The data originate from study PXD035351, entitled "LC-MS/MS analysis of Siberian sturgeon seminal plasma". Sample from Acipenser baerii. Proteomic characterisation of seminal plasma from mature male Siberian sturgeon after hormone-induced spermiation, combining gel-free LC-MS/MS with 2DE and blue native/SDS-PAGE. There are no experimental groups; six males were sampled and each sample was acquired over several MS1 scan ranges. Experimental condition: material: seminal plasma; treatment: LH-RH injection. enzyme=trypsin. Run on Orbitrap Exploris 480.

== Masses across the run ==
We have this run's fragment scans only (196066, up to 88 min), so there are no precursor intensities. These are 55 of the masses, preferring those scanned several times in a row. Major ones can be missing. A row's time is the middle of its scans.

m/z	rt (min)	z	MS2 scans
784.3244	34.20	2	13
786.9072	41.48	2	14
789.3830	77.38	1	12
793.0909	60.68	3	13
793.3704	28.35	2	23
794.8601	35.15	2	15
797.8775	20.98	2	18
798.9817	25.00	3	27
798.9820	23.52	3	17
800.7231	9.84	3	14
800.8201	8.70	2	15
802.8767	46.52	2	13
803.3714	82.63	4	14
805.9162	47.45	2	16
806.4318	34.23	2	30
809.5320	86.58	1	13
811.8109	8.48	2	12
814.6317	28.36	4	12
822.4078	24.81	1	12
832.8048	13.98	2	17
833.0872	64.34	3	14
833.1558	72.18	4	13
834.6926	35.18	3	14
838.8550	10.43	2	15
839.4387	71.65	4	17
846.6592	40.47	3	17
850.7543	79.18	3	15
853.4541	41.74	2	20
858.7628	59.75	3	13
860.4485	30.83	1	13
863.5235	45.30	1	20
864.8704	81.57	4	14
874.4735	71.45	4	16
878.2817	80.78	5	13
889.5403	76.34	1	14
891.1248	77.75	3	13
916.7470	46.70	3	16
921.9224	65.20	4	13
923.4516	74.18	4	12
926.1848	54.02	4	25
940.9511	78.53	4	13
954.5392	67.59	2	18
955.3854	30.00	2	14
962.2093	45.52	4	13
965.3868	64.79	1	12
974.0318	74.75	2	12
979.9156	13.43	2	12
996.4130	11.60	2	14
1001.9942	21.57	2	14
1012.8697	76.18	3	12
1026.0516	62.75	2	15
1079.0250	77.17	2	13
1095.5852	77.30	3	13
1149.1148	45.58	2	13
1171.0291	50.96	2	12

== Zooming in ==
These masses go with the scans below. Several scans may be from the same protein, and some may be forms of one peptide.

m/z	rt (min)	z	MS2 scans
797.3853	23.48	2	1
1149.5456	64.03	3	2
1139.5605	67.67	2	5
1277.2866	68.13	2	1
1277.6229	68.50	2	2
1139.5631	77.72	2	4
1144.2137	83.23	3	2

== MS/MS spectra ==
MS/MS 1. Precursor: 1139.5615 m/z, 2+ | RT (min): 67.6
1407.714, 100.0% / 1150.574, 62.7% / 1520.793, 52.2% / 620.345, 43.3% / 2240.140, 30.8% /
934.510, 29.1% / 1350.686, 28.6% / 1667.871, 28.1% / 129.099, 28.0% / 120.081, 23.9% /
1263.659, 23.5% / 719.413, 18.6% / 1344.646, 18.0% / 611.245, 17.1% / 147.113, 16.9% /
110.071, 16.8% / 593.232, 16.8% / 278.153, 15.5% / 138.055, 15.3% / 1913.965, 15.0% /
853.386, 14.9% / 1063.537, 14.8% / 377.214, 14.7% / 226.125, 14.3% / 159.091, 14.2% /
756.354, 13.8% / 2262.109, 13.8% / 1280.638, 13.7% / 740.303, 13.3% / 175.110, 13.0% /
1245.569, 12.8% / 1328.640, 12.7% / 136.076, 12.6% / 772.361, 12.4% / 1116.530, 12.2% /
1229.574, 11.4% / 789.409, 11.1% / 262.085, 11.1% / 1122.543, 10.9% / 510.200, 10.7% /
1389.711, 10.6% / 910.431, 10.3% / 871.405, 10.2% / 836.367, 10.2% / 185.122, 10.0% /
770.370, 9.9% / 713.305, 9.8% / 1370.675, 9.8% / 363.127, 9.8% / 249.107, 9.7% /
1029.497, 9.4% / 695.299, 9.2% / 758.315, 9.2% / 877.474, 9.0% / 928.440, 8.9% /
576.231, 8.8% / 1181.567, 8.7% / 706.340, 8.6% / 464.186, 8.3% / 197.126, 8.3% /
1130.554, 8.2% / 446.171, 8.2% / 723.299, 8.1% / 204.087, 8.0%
Peptide call: FTM[+15.9949]NTFLGSISEGSAVGSVVMK (prob. 0.99)
Source protein: Cadherin-1 (AOXY_G18235, A0AAD8D3U3, Acipenser oxyrinchus)
Peak labels: 147.113 (y1) | 278.153 (y2) | 377.214 (y3) | 620.345 (y6) | 719.413 (y7) | 877.474 (y9) | 934.510 (y10) | 1063.537 (y11) | 1150.574 (y12) | 1263.659 (y13) | 1350.686 (y14) | 1407.714 (y15) | 1520.793 (y16) | 1667.871 (y17) | 510.200 (b4) | 611.245 (b5) | 758.315 (b6) | 871.405 (b7) | 928.440 (b8) | 1389.711 (y15-H2O) | 593.232 (b5-H2O) | 740.303 (b6-H2O) | 853.386 (b7-H2O) | 910.431 (b8-H2O) | 1130.554 (p-H2O++) | 262.085 (internal M[+15.9949]N) | 120.081 (imm(F))

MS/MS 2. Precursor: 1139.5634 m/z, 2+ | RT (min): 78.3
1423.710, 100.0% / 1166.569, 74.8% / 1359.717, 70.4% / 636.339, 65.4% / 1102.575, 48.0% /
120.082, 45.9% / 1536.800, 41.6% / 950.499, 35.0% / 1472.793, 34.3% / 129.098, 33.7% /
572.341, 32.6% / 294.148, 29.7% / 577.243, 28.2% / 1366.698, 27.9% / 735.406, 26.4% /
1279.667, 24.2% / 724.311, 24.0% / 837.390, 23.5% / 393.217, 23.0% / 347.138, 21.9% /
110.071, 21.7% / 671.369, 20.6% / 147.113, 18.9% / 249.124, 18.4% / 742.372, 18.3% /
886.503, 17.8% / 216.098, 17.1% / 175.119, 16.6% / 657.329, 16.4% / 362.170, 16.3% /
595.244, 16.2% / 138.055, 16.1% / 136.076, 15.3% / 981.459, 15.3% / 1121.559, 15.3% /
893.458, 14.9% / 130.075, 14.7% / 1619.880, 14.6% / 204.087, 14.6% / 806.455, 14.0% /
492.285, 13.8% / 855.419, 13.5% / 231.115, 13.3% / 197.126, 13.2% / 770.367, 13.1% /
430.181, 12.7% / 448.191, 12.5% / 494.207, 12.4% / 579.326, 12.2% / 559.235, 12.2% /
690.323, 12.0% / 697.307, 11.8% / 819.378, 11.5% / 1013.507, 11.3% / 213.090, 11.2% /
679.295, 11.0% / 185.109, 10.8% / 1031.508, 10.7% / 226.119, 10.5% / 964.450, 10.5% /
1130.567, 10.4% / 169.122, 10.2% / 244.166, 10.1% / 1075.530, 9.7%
Peptide call: FTMNTFLGSISEGSAVGSVVM[+15.9949]K (prob. 0.99)
Source protein: Cadherin-1 (AOXY_G18235, A0AAD8D3U3, Acipenser oxyrinchus)
Peak labels: 147.113 (y1) | 294.148 (y2) | 393.217 (y3) | 492.285 (y4) | 579.326 (y5) | 636.339 (y6) | 735.406 (y7) | 806.455 (y8) | 950.499 (y10) | 1166.569 (y12) | 1279.667 (y13) | 1366.698 (y14) | 1423.710 (y15) | 1536.800 (y16) | 249.124 (b2) | 494.207 (b4) | 855.419 (b7) | 572.341 (y6-CH4SO) | 886.503 (y10-CH4SO) | 1102.575 (y12-CH4SO) | 1359.717 (y15-CH4SO) | 1472.793 (y16-CH4SO) | 231.115 (b2-H2O) | 577.243 (b5-H2O) | 724.311 (b6-H2O) | 837.390 (b7-H2O) | 981.459 (b9-H2O) | 1130.567 (p-H2O++) | 216.098 (internal NT) | 347.138 (internal TMN) | 120.082 (imm(F))

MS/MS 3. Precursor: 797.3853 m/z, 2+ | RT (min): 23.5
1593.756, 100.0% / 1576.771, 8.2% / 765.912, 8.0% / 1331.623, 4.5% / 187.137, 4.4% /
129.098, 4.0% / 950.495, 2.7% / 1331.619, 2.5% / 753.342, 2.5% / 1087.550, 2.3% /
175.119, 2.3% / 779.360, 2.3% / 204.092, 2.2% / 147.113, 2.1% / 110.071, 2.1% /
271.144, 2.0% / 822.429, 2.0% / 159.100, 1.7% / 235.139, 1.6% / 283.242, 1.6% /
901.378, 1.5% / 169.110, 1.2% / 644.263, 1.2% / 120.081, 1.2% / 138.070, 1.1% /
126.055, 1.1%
Peptide call: YVDEHQELYIER (prob. 0.90)
Source protein: Cytosolic non-specific dipeptidase (AOXY_G5320, A0AAD8GDY2, Acipenser oxyrinchus)
Peak labels: 175.119 (y1) | 822.429 (y6) | 950.495 (y7) | 1087.550 (y8) | 1331.623 (y10) | 644.263 (b5) | 901.378 (b7) | 235.139 (a2) | 1593.756 (p) | 110.071 (imm(H))

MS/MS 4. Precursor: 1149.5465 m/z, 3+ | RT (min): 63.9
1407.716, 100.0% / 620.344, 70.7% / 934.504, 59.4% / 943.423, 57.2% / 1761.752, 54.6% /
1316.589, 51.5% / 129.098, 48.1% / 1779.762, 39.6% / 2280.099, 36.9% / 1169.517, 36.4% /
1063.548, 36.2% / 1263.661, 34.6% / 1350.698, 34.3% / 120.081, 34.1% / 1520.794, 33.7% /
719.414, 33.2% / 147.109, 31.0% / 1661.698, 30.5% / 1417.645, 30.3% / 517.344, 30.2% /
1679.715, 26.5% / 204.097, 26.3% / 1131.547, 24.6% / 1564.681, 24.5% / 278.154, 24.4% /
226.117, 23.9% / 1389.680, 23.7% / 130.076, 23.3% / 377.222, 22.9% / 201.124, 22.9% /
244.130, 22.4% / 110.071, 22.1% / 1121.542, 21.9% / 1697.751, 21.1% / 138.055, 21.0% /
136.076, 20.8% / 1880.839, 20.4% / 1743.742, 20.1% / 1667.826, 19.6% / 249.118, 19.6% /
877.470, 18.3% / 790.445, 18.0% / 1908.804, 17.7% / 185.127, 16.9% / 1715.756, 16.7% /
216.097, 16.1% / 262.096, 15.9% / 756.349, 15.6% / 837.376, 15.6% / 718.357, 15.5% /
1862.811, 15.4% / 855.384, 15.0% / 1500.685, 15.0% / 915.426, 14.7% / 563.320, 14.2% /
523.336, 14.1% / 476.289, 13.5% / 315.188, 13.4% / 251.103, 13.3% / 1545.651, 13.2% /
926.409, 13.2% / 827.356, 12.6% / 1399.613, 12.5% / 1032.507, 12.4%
Against scan 1, this peptide measures about 1168.51 Da heavier. The peaks in common include scan 1's y6, y7, y10, y11, y13, y14, y15 and y16. Moved by the same mass: scan 1's b5 to 1779.762 (b15 here).
Peptide call: VTDQNDNRPEFTM[+15.9949]NTFLGSISEGSAVGSVVMK (prob. 0.99)
Source protein: Cadherin-1 (AOXY_G18235, A0AAD8D3U3, Acipenser oxyrinchus)
Peak labels: 278.154 (y2) | 377.222 (y3) | 476.289 (y4) | 563.320 (y5) | 620.344 (y6) | 719.414 (y7) | 790.445 (y8) | 934.504 (y10) | 1063.548 (y11) | 1263.661 (y13) | 1350.698 (y14) | 1407.716 (y15) | 1520.794 (y16) | 201.124 (b2) | 943.423 (b8) | 1169.517 (b10) | 1316.589 (b11) | 1417.645 (b12) | 1564.681 (b13) | 1779.762 (b15) | 1399.613 (b12-H2O) | 1661.698 (b14-NH3) | 1715.756 (b15-CH4SO) | 1761.752 (b15-H2O) | 1908.804 (b16-H2O) | 915.426 (a8) | 216.097 (internal NT) | 226.117 (internal VGS-H2O) | 244.130 (internal VGS) | 120.081 (imm(F))

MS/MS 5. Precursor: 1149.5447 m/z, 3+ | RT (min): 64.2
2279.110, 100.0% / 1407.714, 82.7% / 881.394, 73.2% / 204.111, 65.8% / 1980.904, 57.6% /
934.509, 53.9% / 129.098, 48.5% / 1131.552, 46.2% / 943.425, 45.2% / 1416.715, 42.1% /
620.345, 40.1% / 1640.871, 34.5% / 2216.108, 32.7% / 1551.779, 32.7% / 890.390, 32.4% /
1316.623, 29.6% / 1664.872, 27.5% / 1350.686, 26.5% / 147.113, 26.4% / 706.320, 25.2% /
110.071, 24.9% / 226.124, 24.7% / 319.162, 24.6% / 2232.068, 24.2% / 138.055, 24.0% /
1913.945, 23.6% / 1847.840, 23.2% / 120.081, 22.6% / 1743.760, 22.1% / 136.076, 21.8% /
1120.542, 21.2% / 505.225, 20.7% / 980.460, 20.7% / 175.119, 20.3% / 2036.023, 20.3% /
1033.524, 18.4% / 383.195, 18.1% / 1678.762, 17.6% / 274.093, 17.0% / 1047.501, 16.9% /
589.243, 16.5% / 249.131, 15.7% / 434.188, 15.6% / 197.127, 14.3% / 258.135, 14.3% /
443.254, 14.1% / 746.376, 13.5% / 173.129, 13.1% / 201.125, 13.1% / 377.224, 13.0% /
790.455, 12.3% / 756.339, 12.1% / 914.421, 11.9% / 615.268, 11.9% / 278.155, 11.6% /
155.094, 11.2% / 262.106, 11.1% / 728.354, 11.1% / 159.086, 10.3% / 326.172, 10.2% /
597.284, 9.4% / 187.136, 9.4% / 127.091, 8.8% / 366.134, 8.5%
Same precursor as scan 4 and at about the same time. Shared peaks include that scan's b8, y2, y3, y6, y8, y10, y14 and y15.
Peptide call: VTDQNDNRPEFTM[+15.9949]NTFLGSISEGSAVGSVVMK (prob. 0.80) or VTDQNDNRP[+15.9949]EFTMNTFLGSISEGSAVGSVVMK (prob. 0.05)
Positional isomers that this scan does not fully resolve.
Source protein: Cadherin-1 (AOXY_G18235, A0AAD8D3U3, Acipenser oxyrinchus)
Peak labels, assuming the first: 147.113 (y1) | 278.155 (y2) | 377.224 (y3) | 620.345 (y6) | 790.455 (y8) | 934.509 (y10) | 1350.686 (y14) | 1407.714 (y15) | 201.125 (b2) | 943.425 (b8) | 890.390 (b15++) | 881.394 (b15-H2O++) | 173.129 (a2) | 120.081 (imm(F))

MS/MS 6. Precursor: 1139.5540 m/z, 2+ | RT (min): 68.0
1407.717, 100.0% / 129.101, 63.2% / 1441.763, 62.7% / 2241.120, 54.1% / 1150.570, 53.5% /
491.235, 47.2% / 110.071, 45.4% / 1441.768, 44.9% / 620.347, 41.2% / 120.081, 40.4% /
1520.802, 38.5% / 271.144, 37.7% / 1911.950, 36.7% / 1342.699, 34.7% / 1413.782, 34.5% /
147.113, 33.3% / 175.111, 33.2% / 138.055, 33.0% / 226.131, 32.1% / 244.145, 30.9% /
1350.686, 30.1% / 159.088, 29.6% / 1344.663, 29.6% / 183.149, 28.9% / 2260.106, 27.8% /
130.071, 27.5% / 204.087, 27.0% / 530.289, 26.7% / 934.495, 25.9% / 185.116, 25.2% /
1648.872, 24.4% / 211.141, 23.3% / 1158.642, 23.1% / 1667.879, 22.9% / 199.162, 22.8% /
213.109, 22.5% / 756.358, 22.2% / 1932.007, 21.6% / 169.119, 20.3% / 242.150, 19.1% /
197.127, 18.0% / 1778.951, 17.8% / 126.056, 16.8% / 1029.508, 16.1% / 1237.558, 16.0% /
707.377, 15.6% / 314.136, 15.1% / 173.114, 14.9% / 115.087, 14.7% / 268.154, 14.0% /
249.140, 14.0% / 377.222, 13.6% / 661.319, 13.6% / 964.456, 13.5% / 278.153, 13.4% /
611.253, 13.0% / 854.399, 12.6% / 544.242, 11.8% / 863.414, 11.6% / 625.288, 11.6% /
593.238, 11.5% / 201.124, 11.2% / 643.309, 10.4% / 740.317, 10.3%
Same precursor as scan 1 and at about the same time. Recurring here: that scan's y3, y6, y10, y12, y14, y15, y16 and y17.
Peptide call: FTM[+15.9949]NTFLGSISEGSAVGSVVMK (prob. 0.90)
Source protein: Cadherin-1 (AOXY_G18235, A0AAD8D3U3, Acipenser oxyrinchus)
Peak labels: 147.113 (y1) | 278.153 (y2) | 377.222 (y3) | 620.347 (y6) | 934.495 (y10) | 1150.570 (y12) | 1350.686 (y14) | 1407.717 (y15) | 1520.802 (y16) | 1667.879 (y17) | 611.253 (b5) | 129.101 (y1-H2O) | 593.238 (b5-H2O) | 740.317 (b6-H2O) | 120.081 (imm(F))

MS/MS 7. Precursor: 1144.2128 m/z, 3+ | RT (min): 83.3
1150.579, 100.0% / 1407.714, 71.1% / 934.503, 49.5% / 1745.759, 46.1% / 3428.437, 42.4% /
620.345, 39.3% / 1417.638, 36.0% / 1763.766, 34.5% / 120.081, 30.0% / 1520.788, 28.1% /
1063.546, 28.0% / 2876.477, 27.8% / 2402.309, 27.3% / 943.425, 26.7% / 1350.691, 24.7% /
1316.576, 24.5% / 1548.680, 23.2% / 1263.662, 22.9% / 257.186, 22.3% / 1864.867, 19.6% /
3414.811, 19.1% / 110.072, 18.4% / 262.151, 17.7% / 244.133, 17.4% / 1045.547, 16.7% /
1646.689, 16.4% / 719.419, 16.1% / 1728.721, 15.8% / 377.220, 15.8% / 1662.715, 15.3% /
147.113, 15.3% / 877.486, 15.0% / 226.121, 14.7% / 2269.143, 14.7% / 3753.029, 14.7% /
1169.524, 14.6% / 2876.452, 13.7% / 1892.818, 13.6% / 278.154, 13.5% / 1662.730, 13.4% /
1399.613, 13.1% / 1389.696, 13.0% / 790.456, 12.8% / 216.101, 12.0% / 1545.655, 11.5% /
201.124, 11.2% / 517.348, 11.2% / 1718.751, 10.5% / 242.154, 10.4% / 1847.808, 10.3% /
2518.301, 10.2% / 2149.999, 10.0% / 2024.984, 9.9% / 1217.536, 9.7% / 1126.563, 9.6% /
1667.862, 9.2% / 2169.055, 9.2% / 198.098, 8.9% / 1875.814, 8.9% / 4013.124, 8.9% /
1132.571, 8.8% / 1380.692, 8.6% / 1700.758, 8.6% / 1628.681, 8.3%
Relative to scan 4, this peptide measures about 16.00 Da lighter. The peaks in common include that scan's y7, y8, y10, y11, y13, y14, y15 and y16. Shifted by that mass: scan 4's b13 to 1548.680, b15 to 1763.766.
Peptide call: VTDQNDNRPEFTMNTFLGSISEGSAVGSVVMK (prob. 0.99)
Source protein: Cadherin-1 (AOXY_G18235, A0AAD8D3U3, Acipenser oxyrinchus)
Peak labels: 147.113 (y1) | 278.154 (y2) | 377.220 (y3) | 620.345 (y6) | 719.419 (y7) | 790.456 (y8) | 877.486 (y9) | 934.503 (y10) | 1063.546 (y11) | 1150.579 (y12) | 1263.662 (y13) | 1350.691 (y14) | 1407.714 (y15) | 1520.788 (y16) | 1667.862 (y17) | 201.124 (b2) | 943.425 (b8) | 1169.524 (b10) | 1316.576 (b11) | 1417.638 (b12) | 1548.680 (b13) | 1662.715 (b14) | 1763.766 (b15) | 1045.547 (y11-H2O) | 1132.571 (y12-H2O) | 1389.696 (y15-H2O) | 1399.613 (b12-H2O) | 1745.759 (b15-H2O) | 1892.818 (b16-H2O) | 120.081 (imm(F))

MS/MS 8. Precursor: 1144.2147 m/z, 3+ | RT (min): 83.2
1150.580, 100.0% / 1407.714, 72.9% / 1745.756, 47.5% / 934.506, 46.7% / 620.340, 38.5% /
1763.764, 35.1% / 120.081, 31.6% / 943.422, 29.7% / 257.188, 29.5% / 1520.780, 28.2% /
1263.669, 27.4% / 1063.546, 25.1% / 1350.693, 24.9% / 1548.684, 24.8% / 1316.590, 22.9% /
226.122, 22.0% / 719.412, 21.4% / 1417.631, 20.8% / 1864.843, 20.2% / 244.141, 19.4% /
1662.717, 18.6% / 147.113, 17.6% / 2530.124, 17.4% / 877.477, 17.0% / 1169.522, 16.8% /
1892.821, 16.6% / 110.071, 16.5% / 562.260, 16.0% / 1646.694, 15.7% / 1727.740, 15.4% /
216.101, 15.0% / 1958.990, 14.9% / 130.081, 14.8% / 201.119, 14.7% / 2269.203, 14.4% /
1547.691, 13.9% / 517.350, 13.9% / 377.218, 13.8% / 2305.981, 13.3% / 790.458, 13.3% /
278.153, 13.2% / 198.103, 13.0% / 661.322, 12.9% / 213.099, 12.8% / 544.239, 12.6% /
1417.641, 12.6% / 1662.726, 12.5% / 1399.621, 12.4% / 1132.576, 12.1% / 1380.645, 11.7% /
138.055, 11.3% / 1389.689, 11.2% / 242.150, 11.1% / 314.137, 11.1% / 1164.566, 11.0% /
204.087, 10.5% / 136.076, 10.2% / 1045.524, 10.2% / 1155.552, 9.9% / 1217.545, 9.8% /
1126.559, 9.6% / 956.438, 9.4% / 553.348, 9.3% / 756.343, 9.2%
The same precursor as scan 7 and at about the same time. Shared peaks include that scan's y9, y10, y11, y12, y13, y14, y15 and y16.
Peptide call: VTDQNDNRPEFTMNTFLGSISEGSAVGSVVMK (prob. 0.99)
Source protein: Cadherin-1 (AOXY_G18235, A0AAD8D3U3, Acipenser oxyrinchus)
Peak labels: 147.113 (y1) | 278.153 (y2) | 377.218 (y3) | 620.340 (y6) | 719.412 (y7) | 790.458 (y8) | 877.477 (y9) | 934.506 (y10) | 1063.546 (y11) | 1150.580 (y12) | 1263.669 (y13) | 1350.693 (y14) | 1407.714 (y15) | 1520.780 (y16) | 201.119 (b2) | 943.422 (b8) | 1169.522 (b10) | 1316.590 (b11) | 1417.631 (b12) | 1548.684 (b13) | 1662.717 (b14) | 1763.764 (b15) | 1045.524 (y11-H2O) | 1132.576 (y12-H2O) | 1389.689 (y15-H2O) | 1399.621 (b12-H2O) | 1745.756 (b15-H2O) | 1892.821 (b16-H2O) | 120.081 (imm(F))

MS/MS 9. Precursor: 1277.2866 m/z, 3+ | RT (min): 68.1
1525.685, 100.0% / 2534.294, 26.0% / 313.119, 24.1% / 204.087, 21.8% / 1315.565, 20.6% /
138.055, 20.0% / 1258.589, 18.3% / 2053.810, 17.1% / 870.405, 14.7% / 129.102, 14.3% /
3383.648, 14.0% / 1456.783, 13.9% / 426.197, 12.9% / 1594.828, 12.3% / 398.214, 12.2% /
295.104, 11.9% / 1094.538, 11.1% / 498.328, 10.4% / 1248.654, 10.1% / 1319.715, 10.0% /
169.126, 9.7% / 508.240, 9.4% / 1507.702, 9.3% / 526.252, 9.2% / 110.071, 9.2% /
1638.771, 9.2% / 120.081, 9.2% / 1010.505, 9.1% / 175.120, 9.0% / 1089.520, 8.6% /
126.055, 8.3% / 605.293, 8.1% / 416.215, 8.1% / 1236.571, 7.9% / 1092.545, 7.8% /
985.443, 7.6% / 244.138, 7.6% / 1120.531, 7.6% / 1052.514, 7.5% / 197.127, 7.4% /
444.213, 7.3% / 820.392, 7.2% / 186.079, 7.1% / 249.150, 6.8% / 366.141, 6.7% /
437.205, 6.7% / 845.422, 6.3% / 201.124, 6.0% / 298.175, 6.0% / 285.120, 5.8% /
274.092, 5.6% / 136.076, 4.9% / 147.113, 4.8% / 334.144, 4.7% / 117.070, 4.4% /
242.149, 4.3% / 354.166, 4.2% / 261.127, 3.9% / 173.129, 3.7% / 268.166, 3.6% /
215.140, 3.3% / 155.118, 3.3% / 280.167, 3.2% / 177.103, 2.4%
Peptide call: EGGSIPVTLTFQEATGQNVM[+15.9949]LLPLGASDDGAHSQNEK selected as M+2 (prob. 0.80)
Source protein: Cytosolic non-specific dipeptidase (AOXY_G5320, A0AAD8GDY2, Acipenser oxyrinchus), if the peptide is right
Peak labels: 147.113 (y1) | 605.293 (y5) | 870.405 (y8) | 985.443 (y9) | 1315.565 (y13) | 1525.685 (y15) | 1638.771 (y16) | 1120.531 (y21++) | 444.213 (b5) | 129.102 (y1-H2O) | 1507.702 (y15-H2O) | 313.119 (b4-H2O) | 426.197 (b5-H2O) | 416.215 (a5) | 242.149 (internal LGA) | 268.166 (internal PLG) | 280.167 (internal SIP-H2O) | 298.175 (internal SIP) | 110.071 (imm(H)) | 120.081 (imm(F))

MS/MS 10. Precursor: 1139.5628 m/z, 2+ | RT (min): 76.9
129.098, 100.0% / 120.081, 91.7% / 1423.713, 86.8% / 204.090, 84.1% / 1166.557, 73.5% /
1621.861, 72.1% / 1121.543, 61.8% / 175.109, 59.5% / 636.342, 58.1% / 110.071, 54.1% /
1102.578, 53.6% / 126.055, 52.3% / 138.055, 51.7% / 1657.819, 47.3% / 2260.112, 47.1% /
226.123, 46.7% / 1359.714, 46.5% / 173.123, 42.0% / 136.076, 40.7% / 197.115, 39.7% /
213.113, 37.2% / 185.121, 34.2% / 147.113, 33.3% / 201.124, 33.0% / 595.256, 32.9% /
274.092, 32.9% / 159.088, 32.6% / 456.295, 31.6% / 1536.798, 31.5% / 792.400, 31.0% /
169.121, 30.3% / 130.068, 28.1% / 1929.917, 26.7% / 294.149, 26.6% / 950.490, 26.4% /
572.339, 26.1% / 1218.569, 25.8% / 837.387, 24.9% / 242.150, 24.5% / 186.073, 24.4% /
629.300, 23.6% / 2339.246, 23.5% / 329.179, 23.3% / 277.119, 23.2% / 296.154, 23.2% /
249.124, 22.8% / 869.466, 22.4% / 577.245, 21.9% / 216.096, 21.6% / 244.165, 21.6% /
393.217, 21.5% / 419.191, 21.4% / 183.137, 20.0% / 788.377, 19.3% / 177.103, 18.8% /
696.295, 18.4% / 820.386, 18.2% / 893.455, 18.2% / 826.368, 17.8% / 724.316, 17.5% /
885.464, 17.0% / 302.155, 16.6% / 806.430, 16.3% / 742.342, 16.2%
Same precursor as scan 2. Recurring here: that scan's b2, y1, y2, y3, y6, y10, y15 and y16.
Peptide call: FTMNTFLGSISEGSAVGSVVM[+15.9949]K (prob. 0.99)
Source protein: Cadherin-1 (AOXY_G18235, A0AAD8D3U3, Acipenser oxyrinchus)
Peak labels: 147.113 (y1) | 294.149 (y2) | 393.217 (y3) | 636.342 (y6) | 950.490 (y10) | 1423.713 (y15) | 1536.798 (y16) | 249.124 (b2) | 595.256 (b5) | 277.119 (y2-NH3) | 572.339 (y6-CH4SO) | 1102.578 (y12-CH4SO) | 1359.714 (y15-CH4SO) | 577.245 (b5-H2O) | 724.316 (b6-H2O) | 216.096 (internal GSA) | 120.081 (imm(F))

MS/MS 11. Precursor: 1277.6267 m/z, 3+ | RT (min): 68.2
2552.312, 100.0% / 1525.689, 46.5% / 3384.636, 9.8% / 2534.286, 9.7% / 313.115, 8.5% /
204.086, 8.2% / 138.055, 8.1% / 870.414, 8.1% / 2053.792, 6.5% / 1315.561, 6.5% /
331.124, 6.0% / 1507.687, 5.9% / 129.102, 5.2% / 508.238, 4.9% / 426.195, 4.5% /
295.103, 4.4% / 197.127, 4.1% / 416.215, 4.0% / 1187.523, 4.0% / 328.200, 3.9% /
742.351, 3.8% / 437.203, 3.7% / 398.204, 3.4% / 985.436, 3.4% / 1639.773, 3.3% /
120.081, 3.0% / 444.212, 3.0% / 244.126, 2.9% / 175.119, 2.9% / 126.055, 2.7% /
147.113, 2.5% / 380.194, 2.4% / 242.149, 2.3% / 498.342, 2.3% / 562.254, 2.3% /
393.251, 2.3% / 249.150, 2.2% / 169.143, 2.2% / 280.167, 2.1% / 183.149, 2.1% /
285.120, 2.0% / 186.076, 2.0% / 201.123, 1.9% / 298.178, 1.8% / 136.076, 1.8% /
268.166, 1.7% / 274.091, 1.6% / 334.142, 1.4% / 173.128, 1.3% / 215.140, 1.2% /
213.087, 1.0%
Peptide call: EGGSIPVTLTFQEATGQNVM[+15.9949]LLPLGASDDGAHSQNEK selected as M+3 (prob. 0.55)
Source protein: Cytosolic non-specific dipeptidase (AOXY_G5320, A0AAD8GDY2, Acipenser oxyrinchus), if the peptide is right
Peak labels: 147.113 (y1) | 742.351 (y6) | 870.414 (y8) | 985.436 (y9) | 1315.561 (y13) | 1525.689 (y15) | 3384.636 (y32) | 331.124 (b4) | 444.212 (b5) | 129.102 (y1-H2O) | 1507.687 (y15-H2O) | 313.115 (b4-H2O) | 426.195 (b5-H2O) | 2552.312 (b25-H2O) | 416.215 (a5) | 173.128 (internal SI-CO) | 201.123 (internal SI) | 215.140 (internal TL) | 242.149 (internal LGA) | 268.166 (internal PLG) | 280.167 (internal SIP-H2O) | 298.178 (internal SIP) | 120.081 (imm(F))

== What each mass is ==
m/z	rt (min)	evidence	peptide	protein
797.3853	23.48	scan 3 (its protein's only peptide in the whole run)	YVDEHQELYIER	Cytosolic non-specific dipeptidase (A0AAD8GDY2) (rests on one peptide)
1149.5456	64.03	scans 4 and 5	VTDQNDNRPEFTM[+15.9949]NTFLGSISEGSAVGSVVMK	Cadherin-1 (A0AAD8D3U3)
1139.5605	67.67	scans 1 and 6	FTM[+15.9949]NTFLGSISEGSAVGSVVMK	Cadherin-1 (A0AAD8D3U3)
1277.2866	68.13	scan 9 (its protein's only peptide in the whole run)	EGGSIPVTLTFQEATGQNVM[+15.9949]LLPLGASDDGAHSQNEK selected as M+2 (uncertain)	Cytosolic non-specific dipeptidase (A0AAD8GDY2), if the peptide is right (rests on one peptide)
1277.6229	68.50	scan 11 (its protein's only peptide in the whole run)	EGGSIPVTLTFQEATGQNVM[+15.9949]LLPLGASDDGAHSQNEK selected as M+3 (uncertain)	Cytosolic non-specific dipeptidase (A0AAD8GDY2), if the peptide is right (rests on one peptide)
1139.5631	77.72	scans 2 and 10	FTMNTFLGSISEGSAVGSVVM[+15.9949]K	Cadherin-1 (A0AAD8D3U3)
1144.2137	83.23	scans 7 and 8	VTDQNDNRPEFTMNTFLGSISEGSAVGSVVMK	Cadherin-1 (A0AAD8D3U3)

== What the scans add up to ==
- Scans 1, 2, 4, 5, 6, 7, 8 and 10: 2 peptides of Cadherin-1 (AOXY_G18235, A0AAD8D3U3, Acipenser oxyrinchus). These scans cover residues 262-293 of its 888 residues.